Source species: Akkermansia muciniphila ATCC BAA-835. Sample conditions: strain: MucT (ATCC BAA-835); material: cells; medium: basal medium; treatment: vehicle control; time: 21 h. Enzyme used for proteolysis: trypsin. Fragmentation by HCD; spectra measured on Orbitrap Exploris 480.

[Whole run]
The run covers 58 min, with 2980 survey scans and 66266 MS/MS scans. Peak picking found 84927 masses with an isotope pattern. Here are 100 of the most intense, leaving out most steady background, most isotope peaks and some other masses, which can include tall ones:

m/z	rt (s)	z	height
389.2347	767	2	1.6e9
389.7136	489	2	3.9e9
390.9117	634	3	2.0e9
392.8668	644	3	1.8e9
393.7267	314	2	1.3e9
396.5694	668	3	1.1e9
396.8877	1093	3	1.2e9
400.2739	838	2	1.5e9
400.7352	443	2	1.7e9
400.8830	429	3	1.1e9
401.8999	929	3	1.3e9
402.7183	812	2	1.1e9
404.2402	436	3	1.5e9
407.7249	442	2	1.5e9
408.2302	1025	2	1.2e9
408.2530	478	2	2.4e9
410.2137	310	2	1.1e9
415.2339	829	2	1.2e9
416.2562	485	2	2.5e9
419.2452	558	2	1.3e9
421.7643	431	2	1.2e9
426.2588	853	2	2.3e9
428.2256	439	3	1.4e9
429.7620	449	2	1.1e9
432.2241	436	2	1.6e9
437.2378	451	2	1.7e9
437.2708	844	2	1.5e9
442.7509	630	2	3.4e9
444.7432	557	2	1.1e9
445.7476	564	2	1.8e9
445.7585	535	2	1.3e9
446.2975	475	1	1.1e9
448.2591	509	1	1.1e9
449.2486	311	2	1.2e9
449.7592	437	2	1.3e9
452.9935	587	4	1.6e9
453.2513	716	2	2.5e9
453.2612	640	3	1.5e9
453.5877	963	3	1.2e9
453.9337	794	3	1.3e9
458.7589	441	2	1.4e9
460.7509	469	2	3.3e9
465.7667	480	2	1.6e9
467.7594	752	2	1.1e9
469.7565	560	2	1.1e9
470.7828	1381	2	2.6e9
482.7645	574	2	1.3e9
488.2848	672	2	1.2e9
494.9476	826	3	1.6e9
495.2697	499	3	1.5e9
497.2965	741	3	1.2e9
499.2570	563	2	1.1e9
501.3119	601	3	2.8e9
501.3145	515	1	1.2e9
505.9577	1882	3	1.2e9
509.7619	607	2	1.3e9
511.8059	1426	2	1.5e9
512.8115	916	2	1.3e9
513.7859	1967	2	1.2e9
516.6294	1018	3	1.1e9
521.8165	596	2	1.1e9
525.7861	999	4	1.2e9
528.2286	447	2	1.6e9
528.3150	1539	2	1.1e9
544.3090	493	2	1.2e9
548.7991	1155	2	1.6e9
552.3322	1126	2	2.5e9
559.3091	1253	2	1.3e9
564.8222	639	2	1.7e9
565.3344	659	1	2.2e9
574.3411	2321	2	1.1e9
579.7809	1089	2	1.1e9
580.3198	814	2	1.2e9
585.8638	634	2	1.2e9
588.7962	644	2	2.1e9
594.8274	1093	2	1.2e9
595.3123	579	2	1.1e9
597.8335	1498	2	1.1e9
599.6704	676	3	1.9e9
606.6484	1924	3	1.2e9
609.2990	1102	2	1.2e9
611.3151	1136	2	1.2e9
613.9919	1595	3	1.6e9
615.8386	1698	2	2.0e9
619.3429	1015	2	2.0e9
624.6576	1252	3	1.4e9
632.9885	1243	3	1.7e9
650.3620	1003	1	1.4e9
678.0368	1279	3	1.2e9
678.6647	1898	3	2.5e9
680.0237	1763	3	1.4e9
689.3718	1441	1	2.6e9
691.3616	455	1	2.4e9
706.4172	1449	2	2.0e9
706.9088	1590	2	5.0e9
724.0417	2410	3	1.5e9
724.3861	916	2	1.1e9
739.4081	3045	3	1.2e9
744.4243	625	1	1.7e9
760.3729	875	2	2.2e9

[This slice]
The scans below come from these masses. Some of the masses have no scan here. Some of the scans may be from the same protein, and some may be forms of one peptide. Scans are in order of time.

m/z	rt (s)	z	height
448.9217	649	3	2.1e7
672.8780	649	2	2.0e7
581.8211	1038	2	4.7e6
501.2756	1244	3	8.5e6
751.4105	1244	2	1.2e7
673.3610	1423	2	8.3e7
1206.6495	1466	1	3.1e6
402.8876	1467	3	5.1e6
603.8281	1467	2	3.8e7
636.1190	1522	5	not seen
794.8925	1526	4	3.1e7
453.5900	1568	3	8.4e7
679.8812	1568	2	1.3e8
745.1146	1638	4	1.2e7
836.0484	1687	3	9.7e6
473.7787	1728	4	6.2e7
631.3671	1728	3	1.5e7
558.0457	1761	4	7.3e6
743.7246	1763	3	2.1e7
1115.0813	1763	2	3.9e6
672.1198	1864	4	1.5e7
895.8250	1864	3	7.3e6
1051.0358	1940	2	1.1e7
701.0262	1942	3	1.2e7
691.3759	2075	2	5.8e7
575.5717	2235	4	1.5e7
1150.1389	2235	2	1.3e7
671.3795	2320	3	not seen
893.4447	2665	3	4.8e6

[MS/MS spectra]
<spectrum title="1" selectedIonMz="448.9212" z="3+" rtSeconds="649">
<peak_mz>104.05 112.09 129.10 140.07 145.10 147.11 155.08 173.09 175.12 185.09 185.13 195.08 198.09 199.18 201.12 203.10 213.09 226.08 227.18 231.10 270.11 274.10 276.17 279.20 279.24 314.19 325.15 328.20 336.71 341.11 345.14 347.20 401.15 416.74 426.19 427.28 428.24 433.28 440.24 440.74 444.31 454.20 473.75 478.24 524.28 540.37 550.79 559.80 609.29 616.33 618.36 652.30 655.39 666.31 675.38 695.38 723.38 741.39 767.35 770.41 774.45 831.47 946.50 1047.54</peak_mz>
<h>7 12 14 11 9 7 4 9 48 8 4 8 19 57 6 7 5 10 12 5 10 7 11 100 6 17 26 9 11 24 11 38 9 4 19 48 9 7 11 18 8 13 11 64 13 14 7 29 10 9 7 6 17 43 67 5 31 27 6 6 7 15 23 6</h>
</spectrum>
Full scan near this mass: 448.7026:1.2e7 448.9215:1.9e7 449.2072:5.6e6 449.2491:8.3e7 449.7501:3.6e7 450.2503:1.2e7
Rank 1: LIATDGVGGQSAKK (prob. 99%)
Source protein: GTPase Obg (obg, B2UQ30)
Peak labels: y1 147.11 | y4 433.28 | y6 618.36 | y7 675.38 | y8 774.45 | y9 831.47 | y10 946.50 | y10^2+ 473.75 | y11 1047.54 | y11^2+ 524.28 | y12^2+ 559.80 | y13^2+ 616.33 | b2 227.18 | y1-H2O 129.10 | y12-H2O^2+ 550.79 | a2 199.18 | internal TDG 274.10 | internal ATDG 345.14
Probably mixed in: ETGMMATR, 2+, precursor 448.70. Ions: y1 175.12 | b2 231.10 | y2 276.17 | y3 347.20 | y4 478.24 | y5 609.29 | y6 666.31 | y7 767.35

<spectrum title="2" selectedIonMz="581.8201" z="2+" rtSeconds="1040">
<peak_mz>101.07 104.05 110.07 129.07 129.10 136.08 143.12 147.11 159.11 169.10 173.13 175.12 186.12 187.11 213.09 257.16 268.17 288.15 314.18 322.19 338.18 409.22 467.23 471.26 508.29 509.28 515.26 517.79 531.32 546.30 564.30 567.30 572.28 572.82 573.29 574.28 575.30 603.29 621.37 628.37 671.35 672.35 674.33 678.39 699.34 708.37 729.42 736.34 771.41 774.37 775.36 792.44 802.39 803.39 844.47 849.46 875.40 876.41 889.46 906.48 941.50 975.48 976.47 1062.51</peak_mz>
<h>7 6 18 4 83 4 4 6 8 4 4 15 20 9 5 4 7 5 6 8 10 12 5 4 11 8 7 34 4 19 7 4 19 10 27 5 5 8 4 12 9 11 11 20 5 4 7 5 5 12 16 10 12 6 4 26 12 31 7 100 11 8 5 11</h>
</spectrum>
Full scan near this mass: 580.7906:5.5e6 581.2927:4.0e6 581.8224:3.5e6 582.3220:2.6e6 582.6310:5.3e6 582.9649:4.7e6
Rank 1: AGKGGNGLVSFR (prob. 99%)
Source protein: GTPase Obg (obg, B2UQ30)
Peak labels: y1 175.12 | y2 322.19 | y3 409.22 | y4 508.29 | y5 621.37 | y6 678.39 | y7 792.44 | y8 849.46 | y9 906.48 | y10^2+ 517.79 | y11^2+ 546.30 | b2 129.07 | b3 257.16 | b4 314.18 | y9-NH3 889.46 | y10-NH3^2+ 509.28 | a2 101.07 | parent-H2O^2+ 572.82
Probably mixed in: MRDSIAQPDTPPSSIK, 3+, precursor 581.63. Ions: y1 147.11 | y5 531.32 | b5 603.29 | y6 628.37 | b6 674.33 | y7 729.42 | b7 802.39 | y9 941.50

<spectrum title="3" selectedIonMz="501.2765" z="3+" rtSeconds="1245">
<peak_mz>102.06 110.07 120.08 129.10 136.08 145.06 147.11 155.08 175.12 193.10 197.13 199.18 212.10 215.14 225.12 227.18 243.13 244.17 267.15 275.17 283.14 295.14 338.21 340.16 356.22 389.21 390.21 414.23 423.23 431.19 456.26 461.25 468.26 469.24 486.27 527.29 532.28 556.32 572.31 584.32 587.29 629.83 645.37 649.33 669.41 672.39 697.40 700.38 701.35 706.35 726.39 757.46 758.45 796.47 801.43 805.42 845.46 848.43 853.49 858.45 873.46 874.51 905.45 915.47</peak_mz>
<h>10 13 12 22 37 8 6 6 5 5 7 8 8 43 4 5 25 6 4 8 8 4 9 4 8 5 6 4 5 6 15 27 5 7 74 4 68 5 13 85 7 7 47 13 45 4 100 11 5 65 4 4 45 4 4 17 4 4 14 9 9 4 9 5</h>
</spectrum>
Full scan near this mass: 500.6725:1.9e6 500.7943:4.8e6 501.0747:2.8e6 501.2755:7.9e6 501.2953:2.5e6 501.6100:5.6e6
Rank 1: RIADAGLVGYPNAGK (prob. 99%)
Source protein: GTPase Obg (obg, B2UQ30)
Peak labels: y1 147.11 | y3 275.17 | y4 389.21 | y5 486.27 | y6 649.33 | y7 706.35 | y8 805.42 | b4 456.26 | b5 527.29 | b6 584.32 | b7 697.40 | b8 796.47 | b9 853.49 | y1-H2O 129.10 | y5-NH3 469.24 | a6 556.32 | a7 669.41 | internal PN 212.10 | internal PNA 283.14 | internal PNAG 340.16 | imm Y 136.08
Probably mixed in: EILLAAQSR, 2+, precursor 500.79. Ions: y1 175.12 | b2 243.13 | b3 356.22 | y3 390.21 | y4 461.25 | y5 532.28 | y6 645.37 | y7 758.45

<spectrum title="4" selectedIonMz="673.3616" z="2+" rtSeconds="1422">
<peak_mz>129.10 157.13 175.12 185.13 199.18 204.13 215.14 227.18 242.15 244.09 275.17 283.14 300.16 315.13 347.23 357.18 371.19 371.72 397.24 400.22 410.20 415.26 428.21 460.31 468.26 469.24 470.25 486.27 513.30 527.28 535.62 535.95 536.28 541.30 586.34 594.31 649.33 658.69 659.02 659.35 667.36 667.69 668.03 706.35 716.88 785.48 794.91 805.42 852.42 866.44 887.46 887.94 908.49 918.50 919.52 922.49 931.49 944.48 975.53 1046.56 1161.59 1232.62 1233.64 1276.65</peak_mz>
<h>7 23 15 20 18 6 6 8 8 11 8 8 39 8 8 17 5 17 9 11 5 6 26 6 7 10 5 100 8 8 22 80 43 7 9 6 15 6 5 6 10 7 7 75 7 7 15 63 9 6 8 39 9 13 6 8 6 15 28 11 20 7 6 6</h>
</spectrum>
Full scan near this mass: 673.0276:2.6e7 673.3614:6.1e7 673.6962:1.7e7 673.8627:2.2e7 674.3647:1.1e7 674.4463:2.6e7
Against scan 3, this peptide measures about 156.10 Da lighter. Shared peaks include scan 3's y3, y5, y6, y7 and y8. Moved by the same mass: scan 3's b4 to 300.16 (b3 here), b5 to 371.19 (b4 here), b6 to 428.21 (b5 here), b7 to 541.30 (b6 here).
Rank 1: IADAGLVGYPNAGK (prob. 99%)
Source protein: GTPase Obg (obg, B2UQ30)
Peak labels: y2 204.13 | y3 275.17 | y5 486.27 | y6 649.33 | y7 706.35 | y8 805.42 | y9 918.50 | y10 975.53 | y11 1046.56 | y12 1161.59 | b2 185.13 | b3 300.16 | b4 371.19 | b5 428.21 | b6 541.30 | y1-H2O 129.10 | y5-NH3 469.24 | b5-H2O 410.20 | a2 157.13 | a5 400.22 | a6 513.30 | internal AGL 242.15 | internal DAG 244.09 | internal PNA 283.14 | internal ADAG 315.13 | internal DAGL 357.18

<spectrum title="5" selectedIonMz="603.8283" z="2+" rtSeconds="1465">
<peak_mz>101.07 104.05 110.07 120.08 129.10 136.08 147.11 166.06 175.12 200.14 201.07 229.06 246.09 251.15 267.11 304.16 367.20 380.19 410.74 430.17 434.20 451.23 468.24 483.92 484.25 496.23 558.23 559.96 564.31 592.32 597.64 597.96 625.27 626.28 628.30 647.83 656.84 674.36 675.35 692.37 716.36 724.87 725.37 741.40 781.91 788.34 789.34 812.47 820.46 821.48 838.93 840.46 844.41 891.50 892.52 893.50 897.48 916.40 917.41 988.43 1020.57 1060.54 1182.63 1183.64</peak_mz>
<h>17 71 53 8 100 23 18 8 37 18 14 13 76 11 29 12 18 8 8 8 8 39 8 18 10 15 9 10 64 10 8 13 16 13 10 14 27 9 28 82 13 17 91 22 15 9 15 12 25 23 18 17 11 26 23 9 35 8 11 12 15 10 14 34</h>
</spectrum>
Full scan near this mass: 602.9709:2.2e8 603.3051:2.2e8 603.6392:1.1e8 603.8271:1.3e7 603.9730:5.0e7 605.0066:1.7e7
Rank 1: NRLDELVGYK (prob. 90%)
Source protein: GTPase Obg (obg, B2UQ30)
Peak labels: y1 147.11 | y3 367.20 | b5 628.30 | b6 741.40 | b7 840.46 | b8 897.48 | b9 1060.54 | y1-H2O 129.10 | a7 812.47 | imm Y 136.08
Probably mixed in: MNIHEYQAKQLFER, 3+, precursor 602.97. Ions: y1 175.12 | b2 246.09 | y2 304.16 | y3 451.23 | b4 496.23 | y4 564.31 | y5 692.37 | b6 788.34 | b7 916.40 | y9 1182.63

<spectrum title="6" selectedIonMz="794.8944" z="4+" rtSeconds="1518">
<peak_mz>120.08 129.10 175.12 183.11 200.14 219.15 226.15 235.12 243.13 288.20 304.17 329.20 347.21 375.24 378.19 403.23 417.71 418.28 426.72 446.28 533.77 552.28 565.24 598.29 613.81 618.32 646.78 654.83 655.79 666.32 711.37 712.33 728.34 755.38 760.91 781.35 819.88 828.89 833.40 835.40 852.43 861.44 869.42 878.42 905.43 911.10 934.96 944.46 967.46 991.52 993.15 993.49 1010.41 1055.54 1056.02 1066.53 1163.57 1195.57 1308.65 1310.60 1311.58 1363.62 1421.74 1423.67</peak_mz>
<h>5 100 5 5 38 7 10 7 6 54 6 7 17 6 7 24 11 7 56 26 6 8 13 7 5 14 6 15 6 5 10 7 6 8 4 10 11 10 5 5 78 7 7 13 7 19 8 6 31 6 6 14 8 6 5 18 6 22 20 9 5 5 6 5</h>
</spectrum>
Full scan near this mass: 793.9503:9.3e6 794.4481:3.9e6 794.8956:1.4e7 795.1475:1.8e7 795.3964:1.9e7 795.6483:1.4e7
Rank 1: AKFVPKGGPDGGDGGDGGSVILEVDPHTNDLR (prob. 99%)
Source protein: GTPase Obg (obg, B2UQ30)
Peak labels: y1 175.12 | y2 288.20 | y3 403.23 | y5 618.32 | y6 755.38 | y6^2+ 378.19 | y7 852.43 | y7^2+ 426.72 | y8 967.46 | y9 1066.53 | y9^2+ 533.77 | y10 1195.57 | y10^2+ 598.29 | y11 1308.65 | y11^2+ 654.83 | y12 1421.74 | y12^2+ 711.37 | y13^2+ 760.91 | y16^2+ 861.44 | y28^3+ 911.10 | y30^3+ 993.15 | b2 200.14 | b3 347.21 | b4 446.28 | b13^2+ 613.81 | b16^2+ 728.34 | b19^2+ 828.89 | b20^2+ 878.42 | b21^2+ 934.96 | b23^2+ 1056.02 | y7-NH3 835.40 | y7-H2O^2+ 417.71 | b2-NH3 183.11 | b3-H2O 329.20 | b19-H2O^2+ 819.88 | b20-H2O^2+ 869.42 | a4 418.28 | internal PK 226.15 | internal PH 235.12 | internal LE 243.13 | internal KFV 375.24 | internal PKGGPD 552.28 | internal PHTND 565.24 | imm F 120.08 | y30^3+ iso1 993.49

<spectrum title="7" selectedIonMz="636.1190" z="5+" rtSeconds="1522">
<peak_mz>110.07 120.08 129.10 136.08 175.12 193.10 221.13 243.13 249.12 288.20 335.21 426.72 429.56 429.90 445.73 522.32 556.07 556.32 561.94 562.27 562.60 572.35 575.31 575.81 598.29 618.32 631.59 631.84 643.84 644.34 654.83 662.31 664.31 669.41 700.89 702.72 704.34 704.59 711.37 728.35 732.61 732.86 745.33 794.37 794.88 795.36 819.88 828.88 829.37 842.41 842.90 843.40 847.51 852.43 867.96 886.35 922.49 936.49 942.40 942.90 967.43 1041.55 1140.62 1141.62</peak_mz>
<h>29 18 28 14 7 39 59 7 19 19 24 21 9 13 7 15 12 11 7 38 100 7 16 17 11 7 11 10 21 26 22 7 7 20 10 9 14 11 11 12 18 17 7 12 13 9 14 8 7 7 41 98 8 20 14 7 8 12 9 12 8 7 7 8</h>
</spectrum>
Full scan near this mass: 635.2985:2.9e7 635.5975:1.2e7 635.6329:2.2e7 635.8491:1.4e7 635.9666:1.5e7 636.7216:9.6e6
The same neutral mass as scan 6, in a different charge state and at about the same time. Shared peaks include scan 6's y1, y2, y5, y7, y7^2+, y10^2+, y11^2+ and y12^2+.
Rank 1: AKFVPKGGPDGGDGGDGGSVILEVDPHTNDLR (prob. 90%)
Source protein: GTPase Obg (obg, B2UQ30)
Peak labels: y1 175.12 | y2 288.20 | y5 618.32 | y7 852.43 | y7^2+ 426.72 | y10^2+ 598.29 | y11^2+ 654.83 | y12^2+ 711.37 | b16^2+ 728.35 | b19^2+ 828.88 | b15-NH3^2+ 662.31 | b19-H2O^2+ 819.88 | imm H 110.07 | imm F 120.08
Probably mixed in: FGDIRLGGGPAVIHGTANHPNLVAR, 4+, precursor 635.60. Ions: y5 572.35 | y6 669.41 | b11 1041.55 | b12 1140.62

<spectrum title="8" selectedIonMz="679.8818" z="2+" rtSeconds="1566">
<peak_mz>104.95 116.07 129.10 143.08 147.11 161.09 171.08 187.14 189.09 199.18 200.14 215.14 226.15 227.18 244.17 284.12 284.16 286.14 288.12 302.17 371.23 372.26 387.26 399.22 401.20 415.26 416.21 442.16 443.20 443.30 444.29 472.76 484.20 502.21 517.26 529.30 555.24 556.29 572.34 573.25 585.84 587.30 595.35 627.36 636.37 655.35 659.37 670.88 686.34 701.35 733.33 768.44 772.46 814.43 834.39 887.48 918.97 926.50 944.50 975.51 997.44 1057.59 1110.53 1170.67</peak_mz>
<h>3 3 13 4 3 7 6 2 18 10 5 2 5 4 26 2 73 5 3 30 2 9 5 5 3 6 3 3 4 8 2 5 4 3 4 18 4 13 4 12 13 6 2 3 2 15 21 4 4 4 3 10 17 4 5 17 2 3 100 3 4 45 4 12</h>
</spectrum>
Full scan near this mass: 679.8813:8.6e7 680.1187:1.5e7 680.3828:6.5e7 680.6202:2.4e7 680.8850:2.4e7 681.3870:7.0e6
Rank 1: STLLGDISEAKPK (prob. 99%)
Source protein: GTPase Obg (obg, B2UQ30)
Peak labels: y1 147.11 | y2 244.17 | y3 372.26 | y4 443.30 | y5 572.34 | y6 659.37 | y7 772.46 | y8 887.48 | y9 944.50 | y9^2+ 472.76 | y10 1057.59 | y10^2+ 529.30 | y11 1170.67 | y11^2+ 585.84 | y12^2+ 636.37 | b2 189.09 | b3 302.17 | b4 415.26 | b6 587.30 | y1-H2O 129.10 | y2-H2O 226.15 | y9-H2O 926.50 | y12-H2O^2+ 627.36 | b2-H2O 171.08 | b3-H2O 284.16 | a2 161.09 | a4 387.26 | parent-H2O^2+ 670.88 | internal TL-CO 187.14 | internal LL-CO 199.18 | internal AK 200.14 | internal TL 215.14 | internal LL 227.18 | internal LGD 286.14 | internal SEA 288.12 | internal LLGD 399.22 | internal ISEA 401.20 | internal SEAK 416.21
Probably mixed in: RGDNLVIIADGKNKILYTTDGSEPK, 4+, precursor 680.12. Ions: b4 443.20 | y5 517.26 | b5 556.29 | b6 655.35 | y7 733.33 | b7 768.44 | y8 834.39 | y10 1110.53

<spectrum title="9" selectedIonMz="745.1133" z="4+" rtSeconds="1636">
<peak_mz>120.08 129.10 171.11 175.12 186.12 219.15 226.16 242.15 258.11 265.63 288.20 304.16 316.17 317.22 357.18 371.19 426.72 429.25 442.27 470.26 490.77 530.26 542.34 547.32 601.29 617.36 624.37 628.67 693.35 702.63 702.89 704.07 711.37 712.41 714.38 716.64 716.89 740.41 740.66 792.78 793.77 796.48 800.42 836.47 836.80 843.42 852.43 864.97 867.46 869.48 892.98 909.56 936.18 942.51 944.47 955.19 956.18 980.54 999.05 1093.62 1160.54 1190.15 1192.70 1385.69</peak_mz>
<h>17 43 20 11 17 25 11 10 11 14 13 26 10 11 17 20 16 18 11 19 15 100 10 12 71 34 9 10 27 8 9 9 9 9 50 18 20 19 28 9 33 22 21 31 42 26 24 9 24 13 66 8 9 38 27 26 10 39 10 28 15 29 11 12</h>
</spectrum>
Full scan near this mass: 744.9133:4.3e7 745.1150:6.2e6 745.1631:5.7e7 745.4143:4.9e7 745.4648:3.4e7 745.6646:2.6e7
Relative to scan 6, this peptide measures about 199.12 Da lighter. Recurring here: that scan's y1, y2, y7, y7^2+ and y12^2+.
Rank 1: FVPKGGPDGGDGGDGGSVILEVDPHTNDLR (prob. 60%)
Source protein: GTPase Obg (obg, B2UQ30), if the peptide is right
Peak labels: y1 175.12 | y2 288.20 | y7 852.43 | y7^2+ 426.72 | y12^2+ 711.37 | y5-NH3 601.29 | a2 219.15 | imm F 120.08
Probably mixed in: IGAEVKPGDILVGKITPKSETELAPEER, 4+, precursor 744.91. Ions: b2 171.11 | b3 242.15 | y2 304.16 | b4 371.19 | b5 470.26 | y4 530.26 | y6 714.38 | y7 843.42 | b9 867.46 | y8 944.47 | b10 980.54 | b11 1093.62 | y10 1160.54 | b12 1192.70 | y12 1385.69

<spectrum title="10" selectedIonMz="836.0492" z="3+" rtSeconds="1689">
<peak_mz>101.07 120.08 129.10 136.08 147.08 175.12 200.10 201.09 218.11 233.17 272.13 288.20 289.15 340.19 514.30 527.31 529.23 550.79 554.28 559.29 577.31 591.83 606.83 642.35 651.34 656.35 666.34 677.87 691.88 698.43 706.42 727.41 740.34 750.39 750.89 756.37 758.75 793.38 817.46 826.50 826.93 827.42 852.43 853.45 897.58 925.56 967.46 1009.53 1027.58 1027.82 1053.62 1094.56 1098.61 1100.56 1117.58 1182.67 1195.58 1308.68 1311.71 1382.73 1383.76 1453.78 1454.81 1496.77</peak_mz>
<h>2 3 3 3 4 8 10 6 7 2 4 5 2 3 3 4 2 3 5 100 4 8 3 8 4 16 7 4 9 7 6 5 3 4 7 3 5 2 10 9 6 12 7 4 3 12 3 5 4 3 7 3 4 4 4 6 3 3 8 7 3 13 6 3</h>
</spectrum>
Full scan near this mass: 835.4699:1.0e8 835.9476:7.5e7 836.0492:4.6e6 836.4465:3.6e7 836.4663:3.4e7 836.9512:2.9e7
Against scan 6, the neutral mass is about 670.42 Da lighter. Shared peaks include that scan's y1, y2, y7, y8, y10 and y11.
Rank 1: GGPDGGDGGDGGSVILEVDPHTNDLR (prob. 60%)
Source protein: GTPase Obg (obg, B2UQ30), if the peptide is right
Peak labels: y1 175.12 | y2 288.20 | y7 852.43 | y8 967.46 | y10 1195.58 | y11 1308.68

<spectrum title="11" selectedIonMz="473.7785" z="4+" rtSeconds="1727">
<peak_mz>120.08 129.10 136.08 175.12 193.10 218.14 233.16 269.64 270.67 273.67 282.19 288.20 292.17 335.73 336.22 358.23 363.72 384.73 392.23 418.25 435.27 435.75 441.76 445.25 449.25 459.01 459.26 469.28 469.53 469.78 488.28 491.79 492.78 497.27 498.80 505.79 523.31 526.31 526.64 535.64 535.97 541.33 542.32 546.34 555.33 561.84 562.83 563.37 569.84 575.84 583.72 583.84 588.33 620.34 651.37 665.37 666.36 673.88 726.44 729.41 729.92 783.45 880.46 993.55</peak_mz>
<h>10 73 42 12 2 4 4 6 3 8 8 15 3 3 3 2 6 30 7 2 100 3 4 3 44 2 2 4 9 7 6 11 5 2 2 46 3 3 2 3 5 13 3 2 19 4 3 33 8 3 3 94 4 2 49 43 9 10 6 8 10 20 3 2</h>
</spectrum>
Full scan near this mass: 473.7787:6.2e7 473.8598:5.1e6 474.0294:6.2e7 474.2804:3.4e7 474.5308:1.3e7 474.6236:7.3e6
Rank 1: LRNRLDELVGYKFIR (prob. 99%)
Source protein: GTPase Obg (obg, B2UQ30)
Peak labels: y1 175.12 | y2 288.20 | y3 435.27 | y3^2+ 218.14 | y4 563.37 | y4^2+ 282.19 | y5^2+ 363.72 | y6 783.45 | y6^2+ 392.23 | y7^2+ 441.76 | y9^2+ 562.83 | y10^2+ 620.34 | b4^2+ 270.67 | b6^2+ 384.73 | b7^2+ 449.25 | b8^2+ 505.79 | b9^2+ 555.33 | b10^2+ 583.84 | b11^2+ 665.37 | b12^2+ 729.41 | b13^3+ 535.64 | y3-NH3 418.25 | y4-NH3 546.34 | y4-NH3^2+ 273.67 | b4-NH3 523.31 | b7-NH3 880.46 | b8-NH3 993.55 | parent-H2O^4+ 469.28 | internal YK 292.17 | imm F 120.08 | imm Y 136.08 | parent-H2O^4+ iso1 469.53 | parent-H2O^4+ iso2 469.78 | b12^2+ iso1 729.92

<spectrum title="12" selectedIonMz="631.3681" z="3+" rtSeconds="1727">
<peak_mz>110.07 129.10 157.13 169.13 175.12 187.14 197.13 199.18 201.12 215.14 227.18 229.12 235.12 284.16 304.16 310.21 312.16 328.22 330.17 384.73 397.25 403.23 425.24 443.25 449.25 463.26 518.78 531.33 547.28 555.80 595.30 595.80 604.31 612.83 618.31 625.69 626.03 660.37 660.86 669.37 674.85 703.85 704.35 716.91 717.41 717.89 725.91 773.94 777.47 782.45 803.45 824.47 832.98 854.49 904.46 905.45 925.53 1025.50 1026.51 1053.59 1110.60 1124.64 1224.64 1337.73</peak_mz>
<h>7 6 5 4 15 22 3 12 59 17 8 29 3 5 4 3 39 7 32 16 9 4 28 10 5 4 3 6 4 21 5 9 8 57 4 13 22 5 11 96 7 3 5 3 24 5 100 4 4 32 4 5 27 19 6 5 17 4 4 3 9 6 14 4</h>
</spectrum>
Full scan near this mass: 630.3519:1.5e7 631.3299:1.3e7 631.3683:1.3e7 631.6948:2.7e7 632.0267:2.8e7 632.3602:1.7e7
The same neutral mass as scan 11, at another charge and at about the same time. The peaks in common include that scan's b6^2+, b7^2+ and y1.
Rank 1: LRNRLDELVGYKFIR (prob. 60%)
Source protein: GTPase Obg (obg, B2UQ30), if the peptide is right
Peak labels: y1 175.12 | y9 1124.64 | b6^2+ 384.73 | b7^2+ 449.25 | y13-NH3^2+ 803.45 | parent-NH3^3+ 625.69 | parent-NH3^3+ iso1 626.03

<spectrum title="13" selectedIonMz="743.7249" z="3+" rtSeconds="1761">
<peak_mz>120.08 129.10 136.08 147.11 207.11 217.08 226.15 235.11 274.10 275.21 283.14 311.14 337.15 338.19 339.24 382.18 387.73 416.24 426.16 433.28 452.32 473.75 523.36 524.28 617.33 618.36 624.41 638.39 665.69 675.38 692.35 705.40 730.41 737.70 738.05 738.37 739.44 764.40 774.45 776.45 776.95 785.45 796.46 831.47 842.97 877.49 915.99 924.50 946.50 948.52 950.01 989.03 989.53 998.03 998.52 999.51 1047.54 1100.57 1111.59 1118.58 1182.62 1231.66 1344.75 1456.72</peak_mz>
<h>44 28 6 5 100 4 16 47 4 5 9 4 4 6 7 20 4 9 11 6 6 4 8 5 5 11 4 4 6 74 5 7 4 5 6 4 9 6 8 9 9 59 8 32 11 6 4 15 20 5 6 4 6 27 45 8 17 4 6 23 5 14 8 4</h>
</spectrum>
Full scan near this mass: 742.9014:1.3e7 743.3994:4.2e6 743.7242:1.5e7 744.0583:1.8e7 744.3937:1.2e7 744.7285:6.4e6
Against scan 1, this peptide measures about 884.41 Da heavier. The peaks in common include scan 1's y6, y7, y8, y9, y10, y10^2+, y11 and y11^2+. Shifted by that mass: that scan's b2 to 1111.59 (b9 here).
Rank 1: SFFYDPKLIATDGVGGQSAKK (prob. 99%)
Source protein: GTPase Obg (obg, B2UQ30)
Peak labels: y1 147.11 | y2 275.21 | y4 433.28 | y6 618.36 | y7 675.38 | y7^2+ 338.19 | y8 774.45 | y8^2+ 387.73 | y9 831.47 | y9^2+ 416.24 | y10 946.50 | y10^2+ 473.75 | y11 1047.54 | y11^2+ 524.28 | y12 1118.58 | y13 1231.66 | y14 1344.75 | y16^2+ 785.45 | y17^2+ 842.97 | y18^2+ 924.50 | y19^2+ 998.03 | y19^3+ 665.69 | b2 235.11 | b3 382.18 | b9 1111.59 | b10 1182.62 | y1-H2O 129.10 | y12-H2O 1100.57 | y16-H2O^2+ 776.45 | y18-NH3^2+ 915.99 | y19-H2O^2+ 989.03 | a2 207.11 | parent-NH3^3+ 738.05 | internal TD 217.08 | internal PK 226.15 | internal TDG 274.10 | internal FY-CO 283.14 | internal FY 311.14 | internal PKL 339.24 | internal FYD 426.16 | internal PKLI 452.32 | internal PKLIA 523.36 | internal PKLIAT 624.41 | imm F 120.08 | imm Y 136.08 | y16-H2O^2+ iso1 776.95 | y19-H2O^2+ iso1 989.53

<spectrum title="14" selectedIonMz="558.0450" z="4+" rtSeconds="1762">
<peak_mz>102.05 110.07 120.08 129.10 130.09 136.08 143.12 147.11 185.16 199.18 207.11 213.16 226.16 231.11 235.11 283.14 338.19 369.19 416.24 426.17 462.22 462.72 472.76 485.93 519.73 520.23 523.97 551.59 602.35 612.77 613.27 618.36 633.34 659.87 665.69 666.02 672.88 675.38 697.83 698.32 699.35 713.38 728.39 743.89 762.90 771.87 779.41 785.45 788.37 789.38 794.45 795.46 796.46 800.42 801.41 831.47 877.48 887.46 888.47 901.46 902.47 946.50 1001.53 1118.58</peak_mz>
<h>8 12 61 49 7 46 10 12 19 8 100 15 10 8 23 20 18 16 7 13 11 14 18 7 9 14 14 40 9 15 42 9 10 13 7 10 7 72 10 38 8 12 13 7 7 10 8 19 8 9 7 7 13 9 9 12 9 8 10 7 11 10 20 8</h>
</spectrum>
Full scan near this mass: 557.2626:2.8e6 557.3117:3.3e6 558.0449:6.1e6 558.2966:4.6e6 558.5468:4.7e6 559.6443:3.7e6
The same neutral mass as scan 13, in a different charge state and at about the same time. The peaks in common include that scan's y7, y7^2+, y9, y9^2+, y10, y12, y16^2+ and y19^3+.
Rank 1: SFFYDPKLIATDGVGGQSAKK (prob. 90%)
Source protein: GTPase Obg (obg, B2UQ30)
Peak labels: y1 147.11 | y6 618.36 | y7 675.38 | y7^2+ 338.19 | y9 831.47 | y9^2+ 416.24 | y10 946.50 | y12 1118.58 | y14^2+ 672.88 | y16^2+ 785.45 | y16^3+ 523.97 | y19^3+ 665.69 | b2 235.11 | y1-H2O 129.10 | y1-NH3 130.09 | b11-H2O^2+ 633.34 | a2 207.11 | internal PK 226.16 | internal FYD 426.17 | imm F 120.08 | imm Y 136.08 | y19^3+ iso1 666.02

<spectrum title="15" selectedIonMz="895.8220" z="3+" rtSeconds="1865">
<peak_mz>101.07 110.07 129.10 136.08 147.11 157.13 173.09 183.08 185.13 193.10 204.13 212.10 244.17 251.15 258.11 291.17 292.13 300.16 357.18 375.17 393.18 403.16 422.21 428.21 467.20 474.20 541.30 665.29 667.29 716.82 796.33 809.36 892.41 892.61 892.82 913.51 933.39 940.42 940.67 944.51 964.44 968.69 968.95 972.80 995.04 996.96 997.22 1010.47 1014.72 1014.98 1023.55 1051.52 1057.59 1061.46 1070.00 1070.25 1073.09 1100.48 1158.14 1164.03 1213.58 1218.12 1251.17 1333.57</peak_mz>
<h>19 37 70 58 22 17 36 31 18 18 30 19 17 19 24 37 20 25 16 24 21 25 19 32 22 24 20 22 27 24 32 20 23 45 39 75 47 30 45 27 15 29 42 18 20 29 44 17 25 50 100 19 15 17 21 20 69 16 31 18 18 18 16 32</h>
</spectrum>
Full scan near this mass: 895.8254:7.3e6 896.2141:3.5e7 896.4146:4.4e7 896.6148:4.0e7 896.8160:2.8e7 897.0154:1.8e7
Compared with scan 8, the neutral mass is about 1326.70 Da heavier. The peaks in common include that scan's y1, y2, y9 and y10.
Rank 1: IADAGLVGYPNAGKSTLLGDISEAKPK (prob. 90%)
Source protein: GTPase Obg (obg, B2UQ30)
Peak labels: y1 147.11 | y2 244.17 | y9 944.51 | y10 1057.59 | y18^2+ 913.51 | y19^2+ 995.04 | y20^2+ 1023.55 | y21^2+ 1073.09 | y23^2+ 1158.14 | y25^2+ 1251.17 | b2 185.13 | b3 300.16 | b5 428.21 | b6 541.30 | y1-H2O 129.10 | a2 157.13 | internal ADA 258.11 | internal DAGL 357.18 | internal YPN 375.17 | imm Y 136.08

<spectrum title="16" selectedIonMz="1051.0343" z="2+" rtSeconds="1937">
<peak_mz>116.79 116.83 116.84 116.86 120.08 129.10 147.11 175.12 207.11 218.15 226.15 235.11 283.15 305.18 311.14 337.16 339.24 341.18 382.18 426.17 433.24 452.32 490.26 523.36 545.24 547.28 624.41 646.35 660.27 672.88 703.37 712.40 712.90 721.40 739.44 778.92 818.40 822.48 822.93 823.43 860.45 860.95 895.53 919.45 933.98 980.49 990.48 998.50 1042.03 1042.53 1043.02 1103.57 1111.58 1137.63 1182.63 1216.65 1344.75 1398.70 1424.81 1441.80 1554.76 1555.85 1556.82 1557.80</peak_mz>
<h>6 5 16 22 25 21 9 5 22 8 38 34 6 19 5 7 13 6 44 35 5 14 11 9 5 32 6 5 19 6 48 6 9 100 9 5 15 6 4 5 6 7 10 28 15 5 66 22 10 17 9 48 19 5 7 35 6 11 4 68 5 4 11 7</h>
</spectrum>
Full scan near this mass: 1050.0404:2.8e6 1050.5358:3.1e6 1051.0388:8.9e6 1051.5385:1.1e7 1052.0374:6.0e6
Compared with scan 14, this peptide measures about 128.10 Da lighter. Shared peaks include that scan's b2 and y1. Shifted by that mass: that scan's y6 to 490.26 (y5 here), y7 to 547.28 (y6 here), y9 to 703.37 (y8 here), y10 to 818.40 (y9 here), y12 to 990.48 (y11 here).
Rank 1: SFFYDPKLIATDGVGGQSAK (prob. 99%)
Source protein: GTPase Obg (obg, B2UQ30)
Peak labels: y1 147.11 | y2 218.15 | y3 305.18 | y4 433.24 | y5 490.26 | y6 547.28 | y7 646.35 | y8 703.37 | y9 818.40 | y10 919.45 | y11 990.48 | y12 1103.57 | y13 1216.65 | y14 1344.75 | y14^2+ 672.88 | y15 1441.80 | y15^2+ 721.40 | y16 1556.82 | y16^2+ 778.92 | y17^2+ 860.45 | y18^2+ 933.98 | b2 235.11 | b3 382.18 | b4 545.24 | b5 660.27 | b8 998.50 | b9 1111.58 | b12 1398.70 | y1-H2O 129.10 | y15-H2O^2+ 712.40 | y15-NH3^2+ 712.90 | b8-H2O 980.49 | a2 207.11 | parent-H2O^2+ 1042.03 | internal PK 226.15 | internal FY-CO 283.15 | internal FY 311.14 | internal PKL 339.24 | internal DPK 341.18 | internal FYD 426.17 | internal PKLI 452.32 | internal PKLIA 523.36 | internal PKLIAT 624.41 | imm F 120.08 | y17^2+ iso1 860.95 | parent-H2O^2+ iso1 1042.53

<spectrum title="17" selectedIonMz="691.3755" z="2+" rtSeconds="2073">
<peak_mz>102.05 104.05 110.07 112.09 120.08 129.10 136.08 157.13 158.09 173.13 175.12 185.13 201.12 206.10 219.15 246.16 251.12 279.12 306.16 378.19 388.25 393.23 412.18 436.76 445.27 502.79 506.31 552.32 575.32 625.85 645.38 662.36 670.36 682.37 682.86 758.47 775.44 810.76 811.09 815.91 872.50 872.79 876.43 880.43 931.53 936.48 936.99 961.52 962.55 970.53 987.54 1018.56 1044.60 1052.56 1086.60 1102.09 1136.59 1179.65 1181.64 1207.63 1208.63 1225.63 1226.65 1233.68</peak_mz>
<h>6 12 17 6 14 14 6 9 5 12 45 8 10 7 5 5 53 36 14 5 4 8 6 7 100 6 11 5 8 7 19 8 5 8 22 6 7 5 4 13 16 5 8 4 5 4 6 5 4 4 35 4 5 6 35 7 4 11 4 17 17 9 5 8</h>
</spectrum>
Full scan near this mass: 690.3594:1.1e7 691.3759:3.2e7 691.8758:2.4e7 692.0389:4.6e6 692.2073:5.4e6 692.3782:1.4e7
Rank 1: MFVDNIRIFAR (prob. 99%)
Source protein: GTPase Obg (obg, B2UQ30)
Peak labels: y1 175.12 | y2 246.16 | y3 393.23 | y4 506.31 | y6^2+ 388.25 | y7^2+ 445.27 | y8^2+ 502.79 | y9^2+ 552.32 | y10^2+ 625.85 | b2 279.12 | b3 378.19 | b7 876.43 | b9 1136.59 | b10 1207.63 | y1-NH3 158.09 | y5-NH3 645.38 | y6-NH3 758.47 | y7-NH3 872.50 | y7-NH3^2+ 436.76 | y8-NH3 987.54 | y9-NH3 1086.60 | y10-NH3 1233.68 | a2 251.12 | parent-H2O^2+ 682.37 | parent-NH3^2+ 682.86 | imm M 104.05 | imm R-NH3 112.09 | imm F 120.08 | b10 iso1 1208.63

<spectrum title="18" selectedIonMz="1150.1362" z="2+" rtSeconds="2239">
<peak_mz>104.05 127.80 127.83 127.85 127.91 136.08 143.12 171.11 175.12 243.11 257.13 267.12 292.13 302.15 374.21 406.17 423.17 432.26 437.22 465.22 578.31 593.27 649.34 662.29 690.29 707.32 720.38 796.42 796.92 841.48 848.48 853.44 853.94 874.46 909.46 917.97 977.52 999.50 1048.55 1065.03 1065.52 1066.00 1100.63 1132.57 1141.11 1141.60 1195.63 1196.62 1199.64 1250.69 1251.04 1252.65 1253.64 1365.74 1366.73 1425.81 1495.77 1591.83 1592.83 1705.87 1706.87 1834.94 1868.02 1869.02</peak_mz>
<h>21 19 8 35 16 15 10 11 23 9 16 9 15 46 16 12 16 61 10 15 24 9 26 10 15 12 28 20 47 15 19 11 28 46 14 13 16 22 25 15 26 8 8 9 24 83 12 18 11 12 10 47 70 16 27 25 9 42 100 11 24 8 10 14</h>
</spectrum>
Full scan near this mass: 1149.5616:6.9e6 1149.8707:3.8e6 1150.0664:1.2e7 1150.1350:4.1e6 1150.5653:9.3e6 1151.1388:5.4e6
Rank 1: MRFPKVDIIPISALNGDGISR (prob. 90%)
Source protein: GTPase Obg (obg, B2UQ30)
Peak labels: y1 175.12 | y4 432.26 | y12 1199.64 | y14 1425.81 | b7 874.46 | b9 1100.63 | b15^2+ 848.48 | b17 1868.02 | imm M 104.05 | b17 iso1 1869.02
Probably mixed in: GIMYQNPELGFAEKAAGFAQR, 2+, precursor 1149.57. Ions: b2 171.11 | b3 302.15 | y3 374.21 | b4 465.22 | y5 578.31 | b5 593.27 | y6 649.34 | b6 707.32 | y7 720.38 | y9 977.52 | y11 1195.63 | y12 1252.65 | y15 1591.83 | y16 1705.87

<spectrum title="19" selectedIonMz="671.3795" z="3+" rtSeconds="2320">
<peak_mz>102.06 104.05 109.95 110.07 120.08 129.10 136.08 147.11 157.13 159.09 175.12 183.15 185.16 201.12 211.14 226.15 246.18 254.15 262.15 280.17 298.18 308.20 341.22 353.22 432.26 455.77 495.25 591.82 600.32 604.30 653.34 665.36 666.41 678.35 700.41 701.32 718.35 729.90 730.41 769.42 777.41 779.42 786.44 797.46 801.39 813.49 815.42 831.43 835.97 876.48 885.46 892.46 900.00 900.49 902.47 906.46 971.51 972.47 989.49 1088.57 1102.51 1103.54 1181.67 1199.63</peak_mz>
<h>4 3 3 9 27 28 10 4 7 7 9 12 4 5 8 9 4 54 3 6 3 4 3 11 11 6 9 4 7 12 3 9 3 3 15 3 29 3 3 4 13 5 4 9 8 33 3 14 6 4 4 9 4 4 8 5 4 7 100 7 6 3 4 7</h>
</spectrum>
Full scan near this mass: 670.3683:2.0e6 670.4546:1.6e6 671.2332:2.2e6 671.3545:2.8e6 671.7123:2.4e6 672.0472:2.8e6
Relative to scan 18, the neutral mass is about 287.14 Da lighter. Recurring here: scan 18's y1, y4 and y12. Moved by the same mass: that scan's b9 to 813.49 (b7 here).
Rank 1: FPKVDIIPISALNGDGISR (prob. 99%)
Source protein: GTPase Obg (obg, B2UQ30)
Peak labels: y1 175.12 | y2 262.15 | y4 432.26 | y6 604.30 | y7 718.35 | y8 831.43 | y9 902.47 | y10 989.49 | y10^2+ 495.25 | y12 1199.63 | y12^2+ 600.32 | b6 700.41 | b7 813.49 | b8^2+ 455.77 | y7-NH3 701.32 | y10-NH3 972.47 | internal IP-CO 183.15 | internal IS 201.12 | internal IP 211.14 | internal PK 226.15 | internal PIS-H2O 280.17 | internal PIS 298.18 | imm F 120.08

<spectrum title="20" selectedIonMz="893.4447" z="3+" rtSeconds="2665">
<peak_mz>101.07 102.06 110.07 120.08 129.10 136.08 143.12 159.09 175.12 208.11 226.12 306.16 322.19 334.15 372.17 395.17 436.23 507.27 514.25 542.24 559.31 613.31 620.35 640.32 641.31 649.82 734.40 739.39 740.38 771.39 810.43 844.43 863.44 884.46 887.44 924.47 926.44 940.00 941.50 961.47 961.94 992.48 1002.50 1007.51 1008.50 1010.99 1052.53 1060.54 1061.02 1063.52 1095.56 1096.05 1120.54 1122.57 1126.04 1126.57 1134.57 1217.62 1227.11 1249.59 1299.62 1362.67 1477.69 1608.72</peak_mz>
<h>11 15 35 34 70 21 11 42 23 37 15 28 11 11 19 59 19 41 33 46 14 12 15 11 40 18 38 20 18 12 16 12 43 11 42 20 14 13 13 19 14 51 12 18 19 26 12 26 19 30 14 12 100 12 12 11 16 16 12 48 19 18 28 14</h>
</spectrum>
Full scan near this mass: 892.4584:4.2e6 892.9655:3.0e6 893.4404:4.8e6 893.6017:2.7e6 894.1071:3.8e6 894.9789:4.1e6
Rank 1: QPWFVVANKMDLEGAEENLANFR (prob. 99%)
Source protein: GTPase Obg (obg, B2UQ30)
Peak labels: y1 175.12 | y2 322.19 | y3 436.23 | y4 507.27 | y5 620.35 | y6 734.40 | y7 863.44 | y8 992.48 | y9 1063.52 | y10 1120.54 | y11 1249.59 | y12 1362.67 | y13 1477.69 | y14 1608.72 | y18^2+ 1010.99 | y19^2+ 1060.54 | y21^2+ 1227.11 | b2 226.12 | b2-H2O 208.11 | b3-NH3 395.17 | b4-NH3 542.24 | b5-H2O 640.32 | b5-NH3 641.31 | b6-H2O 739.39 | b6-NH3 740.38 | b7-H2O 810.43 | b8-H2O 924.47 | b11-NH3 1299.62 | b11-H2O^2+ 649.82 | b13-NH3^2+ 771.39 | a1 101.07 | parent-H2O^3+ 887.44 | internal WF-CO 306.16 | internal WF 334.15 | imm E 102.06 | imm F 120.08 | imm W 159.09

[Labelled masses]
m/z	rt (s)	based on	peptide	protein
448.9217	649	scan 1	LIATDGVGGQSAKK	obg
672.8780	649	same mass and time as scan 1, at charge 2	LIATDGVGGQSAKK	obg
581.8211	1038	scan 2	AGKGGNGLVSFR	obg
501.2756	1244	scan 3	RIADAGLVGYPNAGK	obg
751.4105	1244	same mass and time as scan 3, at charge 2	RIADAGLVGYPNAGK	obg
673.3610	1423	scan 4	IADAGLVGYPNAGK	obg
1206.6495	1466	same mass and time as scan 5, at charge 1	NRLDELVGYK	obg
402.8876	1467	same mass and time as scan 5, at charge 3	NRLDELVGYK	obg
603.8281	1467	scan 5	NRLDELVGYK	obg
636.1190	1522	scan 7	AKFVPKGGPDGGDGGDGGSVILEVDPHTNDLR	obg
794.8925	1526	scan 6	AKFVPKGGPDGGDGGDGGSVILEVDPHTNDLR	obg
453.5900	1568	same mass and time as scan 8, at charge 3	STLLGDISEAKPK	obg
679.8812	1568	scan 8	STLLGDISEAKPK	obg
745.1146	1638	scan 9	FVPKGGPDGGDGGDGGSVILEVDPHTNDLR (uncertain)	obg, if the peptide is right
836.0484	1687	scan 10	GGPDGGDGGDGGSVILEVDPHTNDLR (uncertain)	obg, if the peptide is right
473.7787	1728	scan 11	LRNRLDELVGYKFIR	obg
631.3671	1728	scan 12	LRNRLDELVGYKFIR (uncertain)	obg, if the peptide is right
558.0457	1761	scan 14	SFFYDPKLIATDGVGGQSAKK	obg
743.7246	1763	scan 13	SFFYDPKLIATDGVGGQSAKK	obg
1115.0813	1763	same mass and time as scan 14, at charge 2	SFFYDPKLIATDGVGGQSAKK	obg
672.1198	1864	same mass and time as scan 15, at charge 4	IADAGLVGYPNAGKSTLLGDISEAKPK	obg
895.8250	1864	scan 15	IADAGLVGYPNAGKSTLLGDISEAKPK	obg
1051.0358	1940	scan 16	SFFYDPKLIATDGVGGQSAK	obg
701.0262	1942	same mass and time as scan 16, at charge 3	SFFYDPKLIATDGVGGQSAK	obg
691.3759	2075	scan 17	MFVDNIRIFAR	obg
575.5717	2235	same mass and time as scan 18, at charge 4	MRFPKVDIIPISALNGDGISR	obg
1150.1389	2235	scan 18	MRFPKVDIIPISALNGDGISR	obg
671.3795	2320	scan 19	FPKVDIIPISALNGDGISR	obg
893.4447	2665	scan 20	QPWFVVANKMDLEGAEENLANFR	obg

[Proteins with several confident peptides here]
- Scans 1, 2, 3, 4, 5, 6, 7, 8, 11, 13, 14, 15, 16, 17, 18, 19 and 20: 15 peptides of GTPase Obg (obg, B2UQ30). These scans cover residues 1-23, 25-77, 174-201 and 292-350 of its 350 residues. Scans 9, 10 and 12 may belong here too.